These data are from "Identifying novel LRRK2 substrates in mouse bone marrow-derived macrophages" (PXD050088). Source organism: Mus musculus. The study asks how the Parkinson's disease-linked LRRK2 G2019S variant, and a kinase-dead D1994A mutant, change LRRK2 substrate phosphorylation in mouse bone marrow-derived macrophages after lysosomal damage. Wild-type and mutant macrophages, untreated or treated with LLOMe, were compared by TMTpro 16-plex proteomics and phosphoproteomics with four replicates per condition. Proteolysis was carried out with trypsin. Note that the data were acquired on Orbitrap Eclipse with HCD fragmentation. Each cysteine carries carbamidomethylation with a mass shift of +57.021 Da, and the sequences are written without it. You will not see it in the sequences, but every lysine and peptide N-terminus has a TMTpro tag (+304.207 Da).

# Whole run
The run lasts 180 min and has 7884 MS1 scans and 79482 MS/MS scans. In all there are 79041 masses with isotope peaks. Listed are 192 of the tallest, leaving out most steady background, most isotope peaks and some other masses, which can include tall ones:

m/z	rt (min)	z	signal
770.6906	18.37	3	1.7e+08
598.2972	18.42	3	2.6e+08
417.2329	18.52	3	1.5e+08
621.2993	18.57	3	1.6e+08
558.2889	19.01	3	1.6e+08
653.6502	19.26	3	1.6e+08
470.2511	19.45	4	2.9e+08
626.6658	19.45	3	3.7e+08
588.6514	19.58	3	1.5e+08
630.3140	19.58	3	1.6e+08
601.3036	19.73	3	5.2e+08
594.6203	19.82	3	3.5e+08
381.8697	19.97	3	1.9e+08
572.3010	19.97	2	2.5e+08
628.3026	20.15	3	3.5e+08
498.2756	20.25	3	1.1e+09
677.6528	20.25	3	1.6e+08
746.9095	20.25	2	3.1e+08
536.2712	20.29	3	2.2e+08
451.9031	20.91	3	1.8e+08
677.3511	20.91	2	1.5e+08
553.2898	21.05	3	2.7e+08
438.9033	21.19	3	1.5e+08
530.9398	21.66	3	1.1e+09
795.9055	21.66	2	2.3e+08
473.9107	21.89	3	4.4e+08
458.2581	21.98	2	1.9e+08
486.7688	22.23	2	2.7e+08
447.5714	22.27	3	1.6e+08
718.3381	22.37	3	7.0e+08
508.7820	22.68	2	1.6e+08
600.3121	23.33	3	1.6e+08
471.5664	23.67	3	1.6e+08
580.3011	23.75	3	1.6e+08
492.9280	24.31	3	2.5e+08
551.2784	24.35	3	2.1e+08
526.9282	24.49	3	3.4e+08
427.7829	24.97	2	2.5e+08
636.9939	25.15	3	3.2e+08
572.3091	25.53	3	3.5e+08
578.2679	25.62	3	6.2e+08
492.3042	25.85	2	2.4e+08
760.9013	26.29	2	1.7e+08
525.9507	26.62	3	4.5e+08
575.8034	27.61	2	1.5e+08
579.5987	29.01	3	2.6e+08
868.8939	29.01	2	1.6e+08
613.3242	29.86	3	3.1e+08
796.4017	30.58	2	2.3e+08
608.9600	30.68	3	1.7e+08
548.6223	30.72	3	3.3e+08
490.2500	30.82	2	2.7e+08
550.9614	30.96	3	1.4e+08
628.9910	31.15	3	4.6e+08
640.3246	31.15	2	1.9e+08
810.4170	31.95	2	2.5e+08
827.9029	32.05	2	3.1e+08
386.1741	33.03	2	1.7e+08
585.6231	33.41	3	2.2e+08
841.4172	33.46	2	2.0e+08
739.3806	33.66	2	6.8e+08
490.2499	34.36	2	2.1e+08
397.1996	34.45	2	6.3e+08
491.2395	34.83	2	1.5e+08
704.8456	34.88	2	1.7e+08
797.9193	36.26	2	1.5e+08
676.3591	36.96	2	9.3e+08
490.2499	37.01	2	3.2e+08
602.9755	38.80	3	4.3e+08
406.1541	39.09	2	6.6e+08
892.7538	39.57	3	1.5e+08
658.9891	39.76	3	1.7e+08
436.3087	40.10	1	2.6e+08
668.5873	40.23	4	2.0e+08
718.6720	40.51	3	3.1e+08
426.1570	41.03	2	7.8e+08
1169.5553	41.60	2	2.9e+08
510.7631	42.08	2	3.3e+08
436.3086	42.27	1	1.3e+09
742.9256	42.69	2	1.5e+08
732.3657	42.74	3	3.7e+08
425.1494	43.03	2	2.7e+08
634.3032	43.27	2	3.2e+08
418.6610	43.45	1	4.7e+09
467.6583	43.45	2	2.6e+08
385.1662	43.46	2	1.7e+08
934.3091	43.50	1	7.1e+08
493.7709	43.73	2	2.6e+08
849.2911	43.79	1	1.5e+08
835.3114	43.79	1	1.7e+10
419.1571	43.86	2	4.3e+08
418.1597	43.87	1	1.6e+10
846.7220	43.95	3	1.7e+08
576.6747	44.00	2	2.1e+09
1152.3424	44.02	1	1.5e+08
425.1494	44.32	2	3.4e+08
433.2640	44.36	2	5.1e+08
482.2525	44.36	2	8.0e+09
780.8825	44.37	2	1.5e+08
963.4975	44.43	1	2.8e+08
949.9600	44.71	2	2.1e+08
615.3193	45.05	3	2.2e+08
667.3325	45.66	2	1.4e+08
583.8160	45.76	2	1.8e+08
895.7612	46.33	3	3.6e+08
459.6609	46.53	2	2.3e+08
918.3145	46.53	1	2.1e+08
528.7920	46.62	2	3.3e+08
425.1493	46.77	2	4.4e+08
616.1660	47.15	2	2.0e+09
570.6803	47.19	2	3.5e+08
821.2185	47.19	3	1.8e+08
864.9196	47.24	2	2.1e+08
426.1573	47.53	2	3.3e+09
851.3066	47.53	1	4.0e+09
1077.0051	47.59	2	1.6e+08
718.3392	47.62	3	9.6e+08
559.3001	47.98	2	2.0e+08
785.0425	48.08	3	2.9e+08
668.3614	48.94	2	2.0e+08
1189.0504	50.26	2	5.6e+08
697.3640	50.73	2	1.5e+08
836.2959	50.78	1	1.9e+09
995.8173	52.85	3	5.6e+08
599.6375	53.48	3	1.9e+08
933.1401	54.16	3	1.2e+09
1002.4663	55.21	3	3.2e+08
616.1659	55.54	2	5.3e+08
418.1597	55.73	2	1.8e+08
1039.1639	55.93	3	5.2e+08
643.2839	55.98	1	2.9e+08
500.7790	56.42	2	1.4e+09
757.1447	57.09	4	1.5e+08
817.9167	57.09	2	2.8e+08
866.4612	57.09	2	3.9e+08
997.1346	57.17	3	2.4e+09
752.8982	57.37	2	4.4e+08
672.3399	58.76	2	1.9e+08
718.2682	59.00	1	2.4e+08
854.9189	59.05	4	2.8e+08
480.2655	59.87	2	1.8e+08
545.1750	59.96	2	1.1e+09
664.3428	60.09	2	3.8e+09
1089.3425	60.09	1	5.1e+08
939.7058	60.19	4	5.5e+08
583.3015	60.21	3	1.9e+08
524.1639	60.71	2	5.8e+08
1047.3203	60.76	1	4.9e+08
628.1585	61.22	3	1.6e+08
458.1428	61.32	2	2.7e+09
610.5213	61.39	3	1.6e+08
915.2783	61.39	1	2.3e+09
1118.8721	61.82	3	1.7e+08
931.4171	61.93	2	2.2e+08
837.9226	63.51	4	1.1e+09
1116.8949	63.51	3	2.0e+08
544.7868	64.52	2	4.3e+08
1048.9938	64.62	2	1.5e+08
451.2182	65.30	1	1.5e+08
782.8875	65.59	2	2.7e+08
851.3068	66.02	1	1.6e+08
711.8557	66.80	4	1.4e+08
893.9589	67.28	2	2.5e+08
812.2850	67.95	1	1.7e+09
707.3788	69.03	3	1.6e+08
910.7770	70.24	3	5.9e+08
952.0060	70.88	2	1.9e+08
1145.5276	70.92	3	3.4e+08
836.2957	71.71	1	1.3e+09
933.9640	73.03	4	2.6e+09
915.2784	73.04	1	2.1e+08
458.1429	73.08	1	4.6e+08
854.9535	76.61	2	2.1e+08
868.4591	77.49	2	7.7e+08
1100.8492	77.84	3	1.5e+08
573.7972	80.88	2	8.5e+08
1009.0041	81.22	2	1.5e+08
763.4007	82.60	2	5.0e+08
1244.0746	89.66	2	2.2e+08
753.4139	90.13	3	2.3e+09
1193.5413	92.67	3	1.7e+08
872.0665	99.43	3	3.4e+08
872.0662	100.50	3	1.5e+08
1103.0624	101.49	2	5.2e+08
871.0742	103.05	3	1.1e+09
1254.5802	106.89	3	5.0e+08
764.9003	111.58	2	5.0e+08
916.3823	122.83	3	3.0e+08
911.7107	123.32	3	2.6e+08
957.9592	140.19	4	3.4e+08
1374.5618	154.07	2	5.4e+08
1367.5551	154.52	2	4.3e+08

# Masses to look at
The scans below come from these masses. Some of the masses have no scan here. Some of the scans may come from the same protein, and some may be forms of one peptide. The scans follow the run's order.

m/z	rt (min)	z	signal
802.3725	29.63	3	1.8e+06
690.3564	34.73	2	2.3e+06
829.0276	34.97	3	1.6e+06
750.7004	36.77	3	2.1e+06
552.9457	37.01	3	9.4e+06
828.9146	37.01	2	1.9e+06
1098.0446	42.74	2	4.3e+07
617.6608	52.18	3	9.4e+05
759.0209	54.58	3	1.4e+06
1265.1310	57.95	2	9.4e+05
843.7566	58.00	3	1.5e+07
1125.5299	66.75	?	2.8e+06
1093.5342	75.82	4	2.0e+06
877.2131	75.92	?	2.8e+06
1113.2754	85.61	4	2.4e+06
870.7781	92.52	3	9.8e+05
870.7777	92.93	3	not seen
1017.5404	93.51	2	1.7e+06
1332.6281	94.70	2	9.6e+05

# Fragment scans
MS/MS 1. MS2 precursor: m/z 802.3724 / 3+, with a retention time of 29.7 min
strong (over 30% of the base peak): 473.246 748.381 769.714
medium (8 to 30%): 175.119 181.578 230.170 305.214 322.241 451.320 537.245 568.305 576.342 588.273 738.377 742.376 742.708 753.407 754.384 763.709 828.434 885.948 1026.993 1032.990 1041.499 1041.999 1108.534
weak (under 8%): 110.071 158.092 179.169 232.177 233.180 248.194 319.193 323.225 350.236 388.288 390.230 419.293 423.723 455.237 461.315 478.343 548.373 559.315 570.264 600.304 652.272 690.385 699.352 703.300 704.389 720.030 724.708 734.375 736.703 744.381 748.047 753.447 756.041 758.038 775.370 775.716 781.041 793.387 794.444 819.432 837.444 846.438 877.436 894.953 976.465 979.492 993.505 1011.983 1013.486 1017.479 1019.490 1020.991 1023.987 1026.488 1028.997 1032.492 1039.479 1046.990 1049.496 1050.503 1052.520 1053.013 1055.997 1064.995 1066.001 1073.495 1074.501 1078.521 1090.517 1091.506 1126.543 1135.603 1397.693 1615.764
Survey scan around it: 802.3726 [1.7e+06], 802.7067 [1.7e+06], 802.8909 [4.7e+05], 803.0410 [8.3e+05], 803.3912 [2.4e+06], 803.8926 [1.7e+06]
Marked peaks: 175.12 = y1 +R; 537.25 = y4 +SQM(+15.99); 652.27 = y5 +D; 600.30 = y7++ +KD; 461.32 = b1 +R; 576.34 = b2 +D; 690.39 = b3 +N; 158.09 = y1-NH3; 473.25 = y4-CH4SO; 588.27 = y5-CH4SO; 703.30 = y6-CH4SO; 1135.60 = y7-CH4SO; 568.31 = y7-CH4SO++; 1397.69 = y9-CH4SO; 559.32 = b2-NH3; 846.44 = b5-H3PO4; 423.72 = b5-H3PO4++; 993.51 = b6-H3PO4; 1108.53 = b7-H3PO4; 828.43 = b9-H3PO4++; 885.95 = b10-H3PO4++; 769.71 = p-H3PO4+++; 781.04 = p-CH4SO+++; 305.21 = intact tag
Leading candidate: RDNSS(+79.97)FDKDDSQM(+15.99)R
Match confidence: leaning, 65%
Alternatives: RDNS(+79.97)SFDKDDSQM(+15.99)R, doubtful, 35%
Source protein: R3H domain containing 1 (R3hdm1, E9Q9Q2)

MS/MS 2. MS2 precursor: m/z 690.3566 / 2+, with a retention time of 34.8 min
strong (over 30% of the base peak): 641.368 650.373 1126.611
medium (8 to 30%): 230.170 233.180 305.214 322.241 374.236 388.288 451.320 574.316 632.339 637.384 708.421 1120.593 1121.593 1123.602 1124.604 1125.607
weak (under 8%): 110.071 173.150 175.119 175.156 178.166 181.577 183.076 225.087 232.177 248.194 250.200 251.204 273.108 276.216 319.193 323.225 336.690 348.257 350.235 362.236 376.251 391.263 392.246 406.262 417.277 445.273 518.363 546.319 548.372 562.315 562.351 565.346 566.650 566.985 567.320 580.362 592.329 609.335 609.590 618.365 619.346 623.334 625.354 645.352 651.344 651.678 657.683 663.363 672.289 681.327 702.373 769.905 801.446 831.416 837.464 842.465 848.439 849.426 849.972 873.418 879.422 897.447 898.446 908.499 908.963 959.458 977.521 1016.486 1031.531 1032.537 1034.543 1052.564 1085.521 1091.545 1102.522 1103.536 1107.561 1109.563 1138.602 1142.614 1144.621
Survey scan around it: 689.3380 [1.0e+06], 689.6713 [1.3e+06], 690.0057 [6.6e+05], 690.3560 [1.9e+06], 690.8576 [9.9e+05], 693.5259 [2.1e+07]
Marked peaks: 451.32 = y1 +K; 580.36 = y2 +E; 637.38 = y3 +G; 708.42 = y4 +A; 837.46 = y5 +E; 908.50 = y6 +A; 672.29 = b3 +S(+79.97)AE; 562.35 = y2-H2O; 445.27 = b2-H3PO4; 574.32 = b3-H3PO4; 645.35 = b4-H3PO4; 702.37 = b5-H3PO4; 831.42 = b6-H3PO4; 641.37 = p-H3PO4++; 305.21 = intact tag
Leading candidate: S(+79.97)AEAGEK
Match confidence: confident, 99%
Source protein: Intermembrane lipid transfer protein VPS13C (Vps13c, Q8BX70)

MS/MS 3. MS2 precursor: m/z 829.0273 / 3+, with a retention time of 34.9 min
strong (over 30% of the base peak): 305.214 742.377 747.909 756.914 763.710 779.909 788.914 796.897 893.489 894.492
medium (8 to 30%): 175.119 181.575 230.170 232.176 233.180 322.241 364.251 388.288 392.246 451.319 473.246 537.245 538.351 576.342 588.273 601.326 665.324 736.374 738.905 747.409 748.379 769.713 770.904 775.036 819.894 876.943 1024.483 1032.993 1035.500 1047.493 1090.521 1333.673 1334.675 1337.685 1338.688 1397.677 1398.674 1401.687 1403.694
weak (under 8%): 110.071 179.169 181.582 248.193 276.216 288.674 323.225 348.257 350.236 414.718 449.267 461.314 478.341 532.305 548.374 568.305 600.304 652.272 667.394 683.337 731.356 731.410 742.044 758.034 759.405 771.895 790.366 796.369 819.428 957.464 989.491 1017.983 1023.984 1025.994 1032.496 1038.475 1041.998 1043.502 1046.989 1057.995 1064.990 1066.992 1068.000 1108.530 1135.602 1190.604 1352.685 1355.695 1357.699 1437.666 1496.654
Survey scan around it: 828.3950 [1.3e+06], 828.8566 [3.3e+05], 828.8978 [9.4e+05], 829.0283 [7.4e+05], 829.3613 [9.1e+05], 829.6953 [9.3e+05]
Marked peaks: 175.12 = y1 +R; 537.25 = y4 +SQM(+15.99); 652.27 = y5 +D; 600.30 = y7++ +KD; 731.36 = y9++ +FD; 461.31 = b1 +R; 576.34 = b2 +D; 288.67 = b2++; 473.25 = y4-CH4SO; 588.27 = y5-CH4SO; 1135.60 = y7-CH4SO; 568.31 = y7-CH4SO++; 759.41 = b4-H3PO4; 796.37 = p-H3PO4+++; 305.21 = intact tag
Leading candidate: RDNS(+79.97)S(+79.97)FDKDDSQM(+15.99)R
Match confidence: fairly confident, 90%
Source protein: R3H domain containing 1 (R3hdm1, E9Q9Q2)

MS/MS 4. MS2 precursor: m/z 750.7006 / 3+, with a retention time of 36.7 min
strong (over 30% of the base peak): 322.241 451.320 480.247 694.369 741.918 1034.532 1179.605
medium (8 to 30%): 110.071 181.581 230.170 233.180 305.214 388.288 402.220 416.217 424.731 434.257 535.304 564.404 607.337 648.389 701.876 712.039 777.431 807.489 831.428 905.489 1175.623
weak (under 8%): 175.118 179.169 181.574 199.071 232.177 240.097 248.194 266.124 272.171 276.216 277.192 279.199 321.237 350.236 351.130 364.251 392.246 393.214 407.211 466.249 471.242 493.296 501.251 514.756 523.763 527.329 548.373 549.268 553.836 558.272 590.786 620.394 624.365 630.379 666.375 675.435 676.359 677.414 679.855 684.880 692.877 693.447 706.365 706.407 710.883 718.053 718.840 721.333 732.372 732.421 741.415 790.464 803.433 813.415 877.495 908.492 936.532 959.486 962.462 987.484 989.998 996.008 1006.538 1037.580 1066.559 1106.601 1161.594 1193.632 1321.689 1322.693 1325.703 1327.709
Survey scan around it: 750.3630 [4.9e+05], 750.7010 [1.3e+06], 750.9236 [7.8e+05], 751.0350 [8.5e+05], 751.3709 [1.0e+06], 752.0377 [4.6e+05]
Marked peaks: 451.32 = y1 +K; 564.40 = y2 +L; 693.45 = y3 +E; 807.49 = y4 +N; 936.53 = y5 +E; 1037.58 = y6 +T; 392.25 = b1 +S; 493.30 = b2 +T; 607.34 = b3 +N; 694.37 = b4 +S; 831.43 = b5 +H; 416.22 = b5++; 959.49 = b6 +Q; 480.25 = b6++; 523.76 = b7++ +S; 675.44 = y3-H2O; 790.46 = y4-NH3; 1106.60 = y7-H3PO4; 1193.63 = y8-H3PO4; 1321.69 = y9-H3PO4; 676.36 = b4-H2O; 813.42 = b5-H2O; 407.21 = b5-H2O++; 471.24 = b6-H2O++; 514.76 = b7-H2O++; 558.27 = b8-H3PO4++; 364.25 = a1; 666.38 = a4; 803.43 = a5; 110.07 = H immonium; 305.21 = intact tag; 1322.69 = y9-H3PO4 13C
Leading candidate: STNSHQSS(+79.97)TENELK
Match confidence: leaning, 80%
Alternatives: STNSHQS(+79.97)STENELK, doubtful, 20%
Source protein: R3H domain containing 1 (R3hdm1, E9Q9Q2)

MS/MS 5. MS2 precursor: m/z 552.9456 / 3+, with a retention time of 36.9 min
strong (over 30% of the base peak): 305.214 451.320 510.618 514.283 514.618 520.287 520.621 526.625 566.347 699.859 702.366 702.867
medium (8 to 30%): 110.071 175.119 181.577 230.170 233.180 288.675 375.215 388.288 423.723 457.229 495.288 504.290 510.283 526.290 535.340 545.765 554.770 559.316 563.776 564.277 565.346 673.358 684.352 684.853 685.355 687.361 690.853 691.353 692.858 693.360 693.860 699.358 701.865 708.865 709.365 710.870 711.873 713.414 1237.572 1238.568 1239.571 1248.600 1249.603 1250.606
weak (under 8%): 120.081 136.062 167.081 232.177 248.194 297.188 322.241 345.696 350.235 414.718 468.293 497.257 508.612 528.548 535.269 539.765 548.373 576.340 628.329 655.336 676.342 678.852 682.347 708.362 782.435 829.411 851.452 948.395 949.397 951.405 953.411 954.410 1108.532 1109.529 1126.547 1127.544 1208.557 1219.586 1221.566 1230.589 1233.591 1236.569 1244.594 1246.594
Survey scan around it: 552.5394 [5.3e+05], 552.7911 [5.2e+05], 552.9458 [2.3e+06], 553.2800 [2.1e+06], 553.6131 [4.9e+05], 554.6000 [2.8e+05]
Marked peaks: 451.32 = y1 +K; 566.35 = y2 +D; 713.41 = y3 +F; 576.34 = b2 +RD; 288.68 = b2++; 345.70 = b3++ +N; 782.44 = y4-H3PO4; 559.32 = b2-NH3; 673.36 = b3-NH3; 423.72 = b5-H3PO4++; 497.26 = b6-H3PO4++; 1108.53 = b7-H3PO4; 554.77 = b7-H3PO4++; 520.29 = p-H3PO4+++; 120.08 = F immonium; 305.21 = intact tag; 1109.53 = b7-H3PO4 13C
Leading candidate: RDNSS(+79.97)FDK
Match confidence: leaning, 80%
Alternatives: RDNS(+79.97)SFDK, doubtful, 20%
Source protein: R3H domain containing 1 (R3hdm1, E9Q9Q2)

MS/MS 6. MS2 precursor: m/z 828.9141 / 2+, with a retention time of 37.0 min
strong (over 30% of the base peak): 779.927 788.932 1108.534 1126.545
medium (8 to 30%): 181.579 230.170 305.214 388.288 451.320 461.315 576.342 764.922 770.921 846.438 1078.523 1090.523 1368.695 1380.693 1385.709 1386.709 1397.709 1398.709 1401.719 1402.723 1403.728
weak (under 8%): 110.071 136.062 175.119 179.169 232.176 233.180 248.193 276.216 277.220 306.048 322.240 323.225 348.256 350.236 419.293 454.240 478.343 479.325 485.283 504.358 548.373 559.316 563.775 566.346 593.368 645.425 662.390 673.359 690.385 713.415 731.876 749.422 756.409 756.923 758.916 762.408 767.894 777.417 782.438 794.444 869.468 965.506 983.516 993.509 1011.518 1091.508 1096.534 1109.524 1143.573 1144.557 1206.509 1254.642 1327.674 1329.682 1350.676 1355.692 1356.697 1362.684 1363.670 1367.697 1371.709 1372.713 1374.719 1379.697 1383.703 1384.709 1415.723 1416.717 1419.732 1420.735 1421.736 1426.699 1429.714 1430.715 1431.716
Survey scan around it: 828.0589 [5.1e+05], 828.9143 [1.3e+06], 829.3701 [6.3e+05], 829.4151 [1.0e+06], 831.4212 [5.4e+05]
Marked peaks: 451.32 = y1 +K; 566.35 = y2 +D; 713.42 = y3 +F; 461.32 = b1 +R; 576.34 = b2 +D; 690.39 = b3 +N; 777.42 = b4 +S; 1206.51 = b7 +S(+79.97)FD; 782.44 = y4-H3PO4; 869.47 = y5-H3PO4; 983.52 = y6-H3PO4; 559.32 = b2-NH3; 673.36 = b3-NH3; 846.44 = b5-H3PO4; 993.51 = b6-H3PO4; 1108.53 = b7-H3PO4; 662.39 = a3; 749.42 = a4; 779.93 = p-H3PO4++; 305.21 = intact tag
Leading candidate: RDNSS(+79.97)FDK
Match confidence: confident, 98%
Source protein: R3H domain containing 1 (R3hdm1, E9Q9Q2)

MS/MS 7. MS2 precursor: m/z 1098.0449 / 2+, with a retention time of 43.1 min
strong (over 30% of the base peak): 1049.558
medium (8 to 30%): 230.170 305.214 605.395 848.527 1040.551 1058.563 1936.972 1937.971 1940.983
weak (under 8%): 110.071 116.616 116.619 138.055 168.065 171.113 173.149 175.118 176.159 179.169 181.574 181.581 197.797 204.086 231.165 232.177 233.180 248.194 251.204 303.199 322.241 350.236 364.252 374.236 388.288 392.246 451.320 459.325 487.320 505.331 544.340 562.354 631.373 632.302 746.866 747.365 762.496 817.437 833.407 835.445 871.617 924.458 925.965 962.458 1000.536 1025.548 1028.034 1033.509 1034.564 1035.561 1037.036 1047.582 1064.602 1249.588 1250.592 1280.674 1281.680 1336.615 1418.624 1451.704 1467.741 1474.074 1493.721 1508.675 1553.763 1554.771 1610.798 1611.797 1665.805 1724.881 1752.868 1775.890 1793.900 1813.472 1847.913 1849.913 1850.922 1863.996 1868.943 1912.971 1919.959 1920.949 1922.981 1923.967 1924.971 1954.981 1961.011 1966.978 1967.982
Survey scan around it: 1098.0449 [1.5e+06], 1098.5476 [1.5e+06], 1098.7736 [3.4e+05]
Marked peaks: 451.32 = y1 +K; 605.40 = y3 +PG; 848.53 = y5 +SR; 1064.60 = y7 +SE; 1280.67 = y9 +SE; 392.25 = b1 +S; 505.33 = b2 +L; 562.35 = b3 +G; 1047.58 = y7-NH3; 487.32 = b2-H2O; 544.34 = b3-H2O; 631.37 = b4-H3PO4; 817.44 = b6-H3PO4; 1033.51 = b8-H3PO4; 1249.59 = b10-H3PO4; 1336.62 = b11-H3PO4; 746.87 = b12-H3PO4++; 364.25 = a1; 305.21 = intact tag; 1281.68 = y9 13C
Leading candidate: SLGS(+79.97)GESESESRPGK
Match confidence: tentative, 50%
Alternatives: S(+79.97)LGSGESESESRPGK, tentative, 45%
Source protein: Regulator of G-protein signaling 14 (Rgs14, P97492)

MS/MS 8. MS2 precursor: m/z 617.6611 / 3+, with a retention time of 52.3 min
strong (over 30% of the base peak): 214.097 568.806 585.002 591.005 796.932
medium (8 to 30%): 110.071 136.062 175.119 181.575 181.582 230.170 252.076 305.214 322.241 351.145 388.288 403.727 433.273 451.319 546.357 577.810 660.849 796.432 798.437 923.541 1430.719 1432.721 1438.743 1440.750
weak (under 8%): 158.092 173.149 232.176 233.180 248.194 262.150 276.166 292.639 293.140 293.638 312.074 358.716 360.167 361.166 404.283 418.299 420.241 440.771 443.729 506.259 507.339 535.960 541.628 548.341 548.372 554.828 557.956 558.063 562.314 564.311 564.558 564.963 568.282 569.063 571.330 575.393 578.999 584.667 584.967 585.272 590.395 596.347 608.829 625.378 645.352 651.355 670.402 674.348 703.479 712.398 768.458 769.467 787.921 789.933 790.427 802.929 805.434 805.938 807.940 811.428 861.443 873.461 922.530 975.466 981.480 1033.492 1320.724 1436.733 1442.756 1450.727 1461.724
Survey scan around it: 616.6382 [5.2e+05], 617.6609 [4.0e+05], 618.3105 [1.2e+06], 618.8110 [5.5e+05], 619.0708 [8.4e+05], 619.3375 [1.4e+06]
Marked peaks: 451.32 = y1 +K; 440.77 = y4++ +CLR; 554.83 = y6++ +VE; 433.27 = b1 +Q; 562.31 = b2 +E; 590.40 = y2-NH3; 703.48 = y3-NH3; 596.35 = y7-H3PO4++; 1320.72 = y8-H3PO4; 645.35 = b3-H3PO4; 873.46 = b5-H3PO4; 1033.49 = b6-H3PO4; 585.00 = p-H3PO4+++; 305.21 = intact tag
Leading candidate: QET(+79.97)VECLRK
Match confidence: fairly confident, 85%
Source protein: Calcium/calmodulin-dependent protein kinase type II subunit gamma (Camk2g, Q923T9)

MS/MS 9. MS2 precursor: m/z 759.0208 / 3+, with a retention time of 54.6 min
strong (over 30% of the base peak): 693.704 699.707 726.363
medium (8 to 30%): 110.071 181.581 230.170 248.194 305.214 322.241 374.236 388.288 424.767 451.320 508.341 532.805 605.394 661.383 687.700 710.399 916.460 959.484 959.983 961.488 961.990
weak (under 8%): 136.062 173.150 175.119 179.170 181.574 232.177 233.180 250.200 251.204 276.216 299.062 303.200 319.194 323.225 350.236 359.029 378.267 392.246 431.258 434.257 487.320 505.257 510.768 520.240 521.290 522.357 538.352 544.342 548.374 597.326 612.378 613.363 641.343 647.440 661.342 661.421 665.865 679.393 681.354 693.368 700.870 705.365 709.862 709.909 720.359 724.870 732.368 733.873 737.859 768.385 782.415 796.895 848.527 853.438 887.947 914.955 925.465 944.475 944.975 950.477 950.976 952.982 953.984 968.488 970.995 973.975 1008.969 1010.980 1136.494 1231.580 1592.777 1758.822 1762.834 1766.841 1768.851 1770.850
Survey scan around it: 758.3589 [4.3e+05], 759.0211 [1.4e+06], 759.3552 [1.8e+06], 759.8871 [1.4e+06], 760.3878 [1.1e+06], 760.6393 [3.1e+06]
Marked peaks: 451.32 = y1 +K; 508.34 = y2 +G; 605.39 = y3 +P; 303.20 = y3++; 848.53 = y5 +SR; 424.77 = y5++; 532.81 = y7++ +SE; 597.33 = y8++ +E; 705.37 = y10++ +ES; 733.87 = y11++ +G; 724.87 = y11-H2O++; 768.39 = y12-H3PO4++; 1592.78 = y13-H3PO4; 796.90 = y13-H3PO4++; 853.44 = y14-H3PO4++; 487.32 = b2-H3PO4; 544.34 = b3-H3PO4; 726.36 = p-H3PO4+++; 305.21 = intact tag
Leading candidate: S(+79.97)LGS(+79.97)GESESESRPGK
Match confidence: leaning, 80%
Alternatives: S(+79.97)LGSGES(+79.97)ESESRPGK, doubtful, 15%
Source protein: Regulator of G-protein signaling 14 (Rgs14, P97492)

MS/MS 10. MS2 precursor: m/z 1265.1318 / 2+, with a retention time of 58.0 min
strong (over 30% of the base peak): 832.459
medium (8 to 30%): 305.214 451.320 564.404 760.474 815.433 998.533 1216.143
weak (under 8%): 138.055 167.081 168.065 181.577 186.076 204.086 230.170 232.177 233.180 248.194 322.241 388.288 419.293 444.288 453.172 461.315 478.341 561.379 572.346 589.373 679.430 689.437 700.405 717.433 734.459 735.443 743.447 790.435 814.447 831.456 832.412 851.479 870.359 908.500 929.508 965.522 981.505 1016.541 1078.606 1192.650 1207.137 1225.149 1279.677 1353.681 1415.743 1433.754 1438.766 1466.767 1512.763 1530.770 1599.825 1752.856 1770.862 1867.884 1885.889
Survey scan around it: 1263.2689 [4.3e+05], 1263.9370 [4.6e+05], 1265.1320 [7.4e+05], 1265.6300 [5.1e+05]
Marked peaks: 451.32 = y1 +K; 564.40 = y2 +L; 679.43 = y3 +D; 851.48 = y5 +GD; 908.50 = y6 +G; 965.52 = y7 +G; 1078.61 = y8 +L; 1192.65 = y9 +N; 1279.68 = y10 +S; 1433.75 = y12 +PG; 461.32 = b1 +R; 589.37 = b2 +Q; 717.43 = b3 +Q; 832.46 = b4 +D; 929.51 = b5 +P; 1415.74 = y12-H2O; 1599.83 = y14-H3PO4; 572.35 = b2-NH3; 700.41 = b3-NH3; 814.45 = b4-H2O; 815.43 = b4-NH3; 998.53 = b6-H3PO4; 1353.68 = b10-H3PO4; 1466.77 = b11-H3PO4; 1752.86 = b15-H3PO4; 1867.88 = b16-H3PO4; 561.38 = a2; 689.44 = a3; 1216.14 = p-H3PO4++; 305.21 = intact tag
Leading candidate: RQQDPS(+79.97)PGSNLGGGDDLK
Match confidence: confident, 99%
Source protein: Core-binding factor subunit beta (Cbfb, Q08024)

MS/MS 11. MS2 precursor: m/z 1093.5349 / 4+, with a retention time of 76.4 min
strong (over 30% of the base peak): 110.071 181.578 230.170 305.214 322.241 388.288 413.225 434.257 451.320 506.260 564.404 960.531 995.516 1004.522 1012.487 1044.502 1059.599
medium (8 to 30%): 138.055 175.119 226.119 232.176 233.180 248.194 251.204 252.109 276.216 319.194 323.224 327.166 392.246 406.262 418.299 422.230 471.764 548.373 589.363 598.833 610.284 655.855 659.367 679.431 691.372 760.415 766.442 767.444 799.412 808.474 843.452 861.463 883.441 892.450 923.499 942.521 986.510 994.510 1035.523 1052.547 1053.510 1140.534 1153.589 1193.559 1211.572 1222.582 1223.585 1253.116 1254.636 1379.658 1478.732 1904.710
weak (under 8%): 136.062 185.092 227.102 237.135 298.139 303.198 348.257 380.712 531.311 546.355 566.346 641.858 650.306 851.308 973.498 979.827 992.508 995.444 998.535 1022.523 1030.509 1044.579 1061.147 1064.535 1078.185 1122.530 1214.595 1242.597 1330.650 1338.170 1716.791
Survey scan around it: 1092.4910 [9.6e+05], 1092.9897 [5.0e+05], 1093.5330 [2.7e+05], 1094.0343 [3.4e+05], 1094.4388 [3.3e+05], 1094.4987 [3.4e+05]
Marked peaks: 451.32 = y1 +K; 564.40 = y2 +L; 679.43 = y3 +D; 808.47 = y4 +E; 923.50 = y5 +D; 1052.55 = y6 +E; 1153.59 = y7 +T; 1254.64 = y8 +T; 1716.79 = y12; 434.26 = b1 +E; 531.31 = b2 +P; 659.37 = b3 +Q; 760.42 = b4 +T; 861.46 = b5 +T; 960.53 = b6 +V; 1059.60 = b7 +V; 598.83 = b8++ +H; 655.86 = b9++ +N; 691.37 = b10++ +A; 799.41 = b12++ +TD; 1035.52 = y6-NH3; 1253.12 = y17-H3PO4++; 1338.17 = y19-H3PO4++; 843.45 = b5-H2O; 942.52 = b6-H2O; 406.26 = a1; 327.17 = internal PQT; 110.07 = H immonium; 305.21 = intact tag
Leading candidate: EPQTTVVHNATDGIKGS(+79.97)TESCNTTTEDEDLK as its M+1 isotope
Match confidence: tentative, 55%
Alternatives: EPQTTVVHNATDGIKGST(+79.97)ESCNTTTEDEDLK as its M+1 isotope, doubtful, 25%; EPQTTVVHNATDGIKGSTES(+79.97)CNTTTEDEDLK as its M+1 isotope, doubtful, 10%; EPQTTVVHNATDGIKGSTESCNT(+79.97)TTEDEDLK as its M+1 isotope, doubtful, 5%
Source protein: Calcium/calmodulin-dependent protein kinase type II subunit gamma (Camk2g, Q923T9)

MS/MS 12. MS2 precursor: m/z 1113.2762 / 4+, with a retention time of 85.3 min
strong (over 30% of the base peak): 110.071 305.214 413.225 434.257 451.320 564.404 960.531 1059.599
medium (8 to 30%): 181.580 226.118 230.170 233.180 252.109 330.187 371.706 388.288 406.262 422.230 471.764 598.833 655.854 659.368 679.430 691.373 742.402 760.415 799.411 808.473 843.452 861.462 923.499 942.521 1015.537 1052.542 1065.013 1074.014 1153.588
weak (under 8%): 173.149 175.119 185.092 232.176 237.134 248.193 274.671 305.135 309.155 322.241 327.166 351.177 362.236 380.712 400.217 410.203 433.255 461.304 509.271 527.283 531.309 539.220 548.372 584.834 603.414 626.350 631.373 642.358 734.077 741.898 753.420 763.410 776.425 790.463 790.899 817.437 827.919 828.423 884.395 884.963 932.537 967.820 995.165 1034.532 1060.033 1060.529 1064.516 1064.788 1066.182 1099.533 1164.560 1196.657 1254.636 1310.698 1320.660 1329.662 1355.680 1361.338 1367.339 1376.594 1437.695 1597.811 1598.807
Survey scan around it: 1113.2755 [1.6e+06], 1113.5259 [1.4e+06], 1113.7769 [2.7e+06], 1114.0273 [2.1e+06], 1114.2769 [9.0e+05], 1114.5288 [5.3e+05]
Marked peaks: 451.32 = y1 +K; 564.40 = y2 +L; 679.43 = y3 +D; 808.47 = y4 +E; 923.50 = y5 +D; 1052.54 = y6 +E; 1153.59 = y7 +T; 1254.64 = y8 +T; 1355.68 = y9 +T; 434.26 = b1 +E; 531.31 = b2 +P; 659.37 = b3 +Q; 760.42 = b4 +T; 861.46 = b5 +T; 960.53 = b6 +V; 1059.60 = b7 +V; 1196.66 = b8 +H; 598.83 = b8++; 1310.70 = b9 +N; 655.85 = b9++; 691.37 = b10++ +A; 741.90 = b11++ +T; 1597.81 = b12 +D; 799.41 = b12++; 827.92 = b13++ +G; 734.08 = b15+++ +IK; 790.46 = y4-H2O; 1034.53 = y6-H2O; 742.40 = b4-H2O; 843.45 = b5-H2O; 942.52 = b6-H2O; 790.90 = b12-NH3++; 406.26 = a1; 631.37 = a3; 932.54 = a6; 226.12 = internal PQ; 237.13 = internal VH; 252.11 = internal HN; 309.16 = internal PQT-H2O; 327.17 = internal PQT; 351.18 = internal VHN; 527.28 = internal PQTTV; 603.41 = internal GIK; 626.35 = internal PQTTVV; 110.07 = H immonium; 305.21 = intact tag; 828.42 = b13++ 13C; 1598.81 = b12 13C
Leading candidate: EPQTTVVHNATDGIKGS(+79.97)TES(+79.97)CNTTTEDEDLK
Match confidence: tentative, 45%
Alternatives: EPQTTVVHNATDGIKGST(+79.97)ES(+79.97)CNTTTEDEDLK, doubtful, 25%; EPQTTVVHNATDGIKGS(+79.97)T(+79.97)ESCNTTTEDEDLK, doubtful, 20%
Source protein: Calcium/calmodulin-dependent protein kinase type II subunit gamma (Camk2g, Q923T9)

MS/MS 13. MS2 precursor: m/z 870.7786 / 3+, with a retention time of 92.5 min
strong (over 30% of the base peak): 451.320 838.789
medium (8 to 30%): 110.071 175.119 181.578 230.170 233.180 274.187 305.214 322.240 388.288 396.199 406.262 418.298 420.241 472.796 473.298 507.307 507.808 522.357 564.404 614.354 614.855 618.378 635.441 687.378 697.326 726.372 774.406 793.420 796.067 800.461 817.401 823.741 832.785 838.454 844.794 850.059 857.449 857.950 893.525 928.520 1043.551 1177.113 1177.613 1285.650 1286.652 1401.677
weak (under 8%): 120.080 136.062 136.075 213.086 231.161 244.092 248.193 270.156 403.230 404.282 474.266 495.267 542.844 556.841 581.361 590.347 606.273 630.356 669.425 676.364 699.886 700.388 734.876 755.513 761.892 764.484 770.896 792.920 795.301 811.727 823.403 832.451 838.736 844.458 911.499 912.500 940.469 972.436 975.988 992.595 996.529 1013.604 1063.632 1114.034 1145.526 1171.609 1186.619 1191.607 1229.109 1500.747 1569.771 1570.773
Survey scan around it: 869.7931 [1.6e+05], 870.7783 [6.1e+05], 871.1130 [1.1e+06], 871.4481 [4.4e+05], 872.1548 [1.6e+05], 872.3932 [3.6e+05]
Marked peaks: 175.12 = y1 +R; 274.19 = y2 +V; 403.23 = y3 +E; 474.27 = y4 +A; 630.36 = y6 +GV; 687.38 = y7 +G; 800.46 = y8 +L; 928.52 = y9 +Q; 1043.55 = y10 +D; 1171.61 = y12 +GA; 1285.65 = y14 +GG; 231.16 = b1++ +R; 472.80 = b6++; 911.50 = y9-NH3; 755.51 = b4-NH3; 1013.60 = b7-H3PO4; 507.31 = b7-H3PO4++; 556.84 = b8-H3PO4++; 614.35 = b9-H3PO4++; 699.89 = b12-H3PO4++; 792.92 = b14-H3PO4++; 305.21 = intact tag; 614.86 = b9-H3PO4++ 13C; 700.39 = b12-H3PO4++ 13C; 912.50 = y9-NH3 13C
Leading candidate: RVVLGDS(+79.97)VDGGGADQLGGVAEVR
Match confidence: confident, 99%
Source protein: Guided entry of tail-anchored proteins factor CAMLG (Camlg, P49070)

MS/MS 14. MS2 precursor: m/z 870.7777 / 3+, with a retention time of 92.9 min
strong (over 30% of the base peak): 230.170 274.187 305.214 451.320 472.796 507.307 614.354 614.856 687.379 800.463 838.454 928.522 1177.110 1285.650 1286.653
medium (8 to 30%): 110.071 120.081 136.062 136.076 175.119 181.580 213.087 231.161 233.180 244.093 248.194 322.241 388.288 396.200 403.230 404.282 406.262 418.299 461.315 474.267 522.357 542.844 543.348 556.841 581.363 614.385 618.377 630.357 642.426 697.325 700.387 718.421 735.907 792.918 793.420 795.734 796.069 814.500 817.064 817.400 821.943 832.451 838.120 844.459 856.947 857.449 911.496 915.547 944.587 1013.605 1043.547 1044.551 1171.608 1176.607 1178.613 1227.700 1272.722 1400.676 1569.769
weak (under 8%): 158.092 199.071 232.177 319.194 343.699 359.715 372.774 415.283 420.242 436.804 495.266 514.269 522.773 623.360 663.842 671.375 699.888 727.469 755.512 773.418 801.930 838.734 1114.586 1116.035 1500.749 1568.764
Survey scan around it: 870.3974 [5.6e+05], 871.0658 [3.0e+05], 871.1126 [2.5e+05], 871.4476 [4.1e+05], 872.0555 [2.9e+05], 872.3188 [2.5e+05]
Same precursor as scan 13 and at about the same time. Shared peaks include that scan's y4, y6, y7, y8, y9, y10, y12 and y14.
Marked peaks: 175.12 = y1 +R; 274.19 = y2 +V; 403.23 = y3 +E; 474.27 = y4 +A; 630.36 = y6 +GV; 687.38 = y7 +G; 800.46 = y8 +L; 928.52 = y9 +Q; 1043.55 = y10 +D; 1114.59 = y11 +A; 1171.61 = y12 +G; 1285.65 = y14 +GG; 1400.68 = y15 +D; 461.32 = b1 +R; 231.16 = b1++; 415.28 = b5++; 944.59 = b6 +D; 472.80 = b6++; 158.09 = y1-NH3; 911.50 = y9-NH3; 1568.76 = y17-H3PO4; 642.43 = b3-NH3; 755.51 = b4-NH3; 1013.61 = b7-H3PO4; 507.31 = b7-H3PO4++; 556.84 = b8-H3PO4++; 1227.70 = b9-H3PO4; 614.35 = b9-H3PO4++; 671.38 = b11-H3PO4++; 699.89 = b12-H3PO4++; 792.92 = b14-H3PO4++; 856.95 = b15-H3PO4++; 838.12 = p-H3PO4+++; 244.09 = internal GAD; 305.21 = intact tag; 614.86 = b9-H3PO4++ 13C; 700.39 = b12-H3PO4++ 13C; 793.42 = b14-H3PO4++ 13C; 857.45 = b15-H3PO4++ 13C; 1044.55 = y10 13C; 1286.65 = y14 13C
Leading candidate: RVVLGDS(+79.97)VDGGGADQLGGVAEVR
Match confidence: confident, 99%
Source protein: Guided entry of tail-anchored proteins factor CAMLG (Camlg, P49070)

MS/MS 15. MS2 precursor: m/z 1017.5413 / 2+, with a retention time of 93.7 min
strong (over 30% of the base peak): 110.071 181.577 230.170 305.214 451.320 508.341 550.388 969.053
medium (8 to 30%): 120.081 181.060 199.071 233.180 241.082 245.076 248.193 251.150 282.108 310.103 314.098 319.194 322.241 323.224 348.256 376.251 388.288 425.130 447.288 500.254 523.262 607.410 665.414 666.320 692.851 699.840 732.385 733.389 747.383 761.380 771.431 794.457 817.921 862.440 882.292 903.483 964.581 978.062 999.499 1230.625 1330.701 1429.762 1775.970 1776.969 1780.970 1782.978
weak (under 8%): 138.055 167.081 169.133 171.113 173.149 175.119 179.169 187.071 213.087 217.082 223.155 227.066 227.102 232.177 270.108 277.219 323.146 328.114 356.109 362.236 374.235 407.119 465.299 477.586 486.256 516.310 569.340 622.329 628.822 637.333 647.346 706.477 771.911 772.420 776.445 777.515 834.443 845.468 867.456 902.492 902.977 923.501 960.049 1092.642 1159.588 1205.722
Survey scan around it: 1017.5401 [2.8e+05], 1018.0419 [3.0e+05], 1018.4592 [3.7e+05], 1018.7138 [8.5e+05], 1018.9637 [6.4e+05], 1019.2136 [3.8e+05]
Marked peaks: 451.32 = y1 +K; 508.34 = y2 +G; 607.41 = y3 +V; 706.48 = y4 +V; 777.52 = y5 +A; 376.25 = b1 +A; 447.29 = b2 +A; 516.31 = b3-H3PO4; 732.39 = b5-H3PO4; 845.47 = b6-H3PO4; 902.49 = b7-H3PO4; 1159.59 = b10-H3PO4; 1230.63 = b11-H3PO4; 348.26 = a1; 305.21 = intact tag
Leading candidate: AAS(+79.97)TDLGAGEAVVGK
Match confidence: leaning, 75%
Alternatives: AAST(+79.97)DLGAGEAVVGK, doubtful, 20%
Source protein: R3H domain containing 1 (R3hdm1, E9Q9Q2)

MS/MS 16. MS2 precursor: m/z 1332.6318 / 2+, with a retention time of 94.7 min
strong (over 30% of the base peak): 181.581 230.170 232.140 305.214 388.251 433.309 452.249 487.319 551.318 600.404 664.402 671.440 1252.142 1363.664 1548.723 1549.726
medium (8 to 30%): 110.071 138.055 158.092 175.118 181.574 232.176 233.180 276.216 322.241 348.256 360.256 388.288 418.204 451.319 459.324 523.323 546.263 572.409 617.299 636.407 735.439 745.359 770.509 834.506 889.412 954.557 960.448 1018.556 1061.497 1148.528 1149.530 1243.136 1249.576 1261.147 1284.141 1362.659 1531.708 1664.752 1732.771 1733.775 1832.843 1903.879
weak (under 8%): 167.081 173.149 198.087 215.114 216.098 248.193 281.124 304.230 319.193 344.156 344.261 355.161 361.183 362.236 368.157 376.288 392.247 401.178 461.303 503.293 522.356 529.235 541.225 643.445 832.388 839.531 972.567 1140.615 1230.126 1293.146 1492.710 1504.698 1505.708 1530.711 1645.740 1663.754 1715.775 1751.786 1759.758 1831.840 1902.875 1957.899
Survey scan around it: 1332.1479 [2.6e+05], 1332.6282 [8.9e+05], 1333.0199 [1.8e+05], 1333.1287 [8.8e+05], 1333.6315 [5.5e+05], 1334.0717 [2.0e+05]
Marked peaks: 175.12 = y1 +R; 232.14 = y2 +G; 361.18 = y3 +E; 418.20 = y4 +G; 546.26 = y5 +Q; 617.30 = y6 +A; 745.36 = y7 +Q; 832.39 = y8 +S; 889.41 = y9 +G; 960.45 = y10 +A; 1061.50 = y11 +T; 1148.53 = y12 +S; 1249.58 = y13 +T; 1362.66 = y14 +L; 1548.72 = y16 +GE; 1663.75 = y17 +D; 452.25 = b1 +M(+15.99); 551.32 = b2 +V; 664.40 = b3 +L; 735.44 = b4 +A; 834.51 = b5 +V; 158.09 = y1-NH3; 215.11 = y2-NH3; 344.16 = y3-NH3; 401.18 = y4-NH3; 529.24 = y5-NH3; 1530.71 = y16-H2O; 1531.71 = y16-NH3; 1645.74 = y17-H2O; 1732.77 = y18-H3PO4; 1831.84 = y19-H3PO4; 1902.88 = y20-H3PO4; 487.32 = b2-CH4SO; 600.40 = b3-CH4SO; 671.44 = b4-CH4SO; 770.51 = b5-CH4SO; 1018.56 = b7-H3PO4; 523.32 = a2; 636.41 = a3; 198.09 = internal AGS-H2O; 216.10 = internal AGS; 305.21 = intact tag; 1149.53 = y12 13C; 1363.66 = y14 13C; 1549.73 = y16 13C; 1733.78 = y18-H3PO4 13C
Leading candidate: M(+15.99)VLAVS(+79.97)DGELTSTAGSQAQGEGR
Match confidence: confident, 99%
Source protein: Regulator of G-protein signaling 14 (Rgs14, P97492)

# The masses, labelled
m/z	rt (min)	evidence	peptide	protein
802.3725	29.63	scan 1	RDNSS(+79.97)FDKDDSQM(+15.99)R (site uncertain)	R3hdm1
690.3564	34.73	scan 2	S(+79.97)AEAGEK	Vps13c
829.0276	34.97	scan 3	RDNS(+79.97)S(+79.97)FDKDDSQM(+15.99)R	R3hdm1
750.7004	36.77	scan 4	STNSHQSS(+79.97)TENELK (site uncertain)	R3hdm1
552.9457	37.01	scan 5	RDNSS(+79.97)FDK (site uncertain)	R3hdm1
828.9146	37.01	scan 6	RDNSS(+79.97)FDK	R3hdm1
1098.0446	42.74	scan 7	SLGS(+79.97)GESESESRPGK (site uncertain)	Rgs14
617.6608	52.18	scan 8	QET(+79.97)VECLRK	Camk2g
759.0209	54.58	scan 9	S(+79.97)LGS(+79.97)GESESESRPGK (site uncertain)	Rgs14
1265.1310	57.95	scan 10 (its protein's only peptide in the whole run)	RQQDPS(+79.97)PGSNLGGGDDLK	Cbfb (rests on one peptide)
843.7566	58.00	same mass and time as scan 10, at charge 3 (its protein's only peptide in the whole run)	RQQDPS(+79.97)PGSNLGGGDDLK	Cbfb (rests on one peptide)
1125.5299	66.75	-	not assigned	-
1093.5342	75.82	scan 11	EPQTTVVHNATDGIKGS(+79.97)TESCNTTTEDEDLK as its M+1 isotope (site uncertain)	Camk2g
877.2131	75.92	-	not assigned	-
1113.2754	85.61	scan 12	EPQTTVVHNATDGIKGS(+79.97)TES(+79.97)CNTTTEDEDLK (site uncertain)	Camk2g
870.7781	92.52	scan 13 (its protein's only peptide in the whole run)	RVVLGDS(+79.97)VDGGGADQLGGVAEVR	Camlg (rests on one peptide)
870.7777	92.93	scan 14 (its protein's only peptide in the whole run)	RVVLGDS(+79.97)VDGGGADQLGGVAEVR	Camlg (rests on one peptide)
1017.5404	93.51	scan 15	AAS(+79.97)TDLGAGEAVVGK (site uncertain)	R3hdm1
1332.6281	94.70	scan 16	M(+15.99)VLAVS(+79.97)DGELTSTAGSQAQGEGR	Rgs14

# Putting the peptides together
- Scans 1, 3, 4, 5, 6 and 15: 4 peptides of R3H domain containing 1 (R3hdm1, E9Q9Q2). These scans cover residues 258-271, 340-353 and 1005-1019 of its 1135 residues.
- Scans 7, 9 and 16: 2 peptides of Regulator of G-protein signaling 14 (Rgs14, P97492). These scans cover residues 15-37 and 289-303 of its 547 residues.
- Scans 8, 11 and 12: 2 peptides of Calcium/calmodulin-dependent protein kinase type II subunit gamma (Camk2g, Q923T9). These scans cover residues 285-293 and 365-395 of its 529 residues.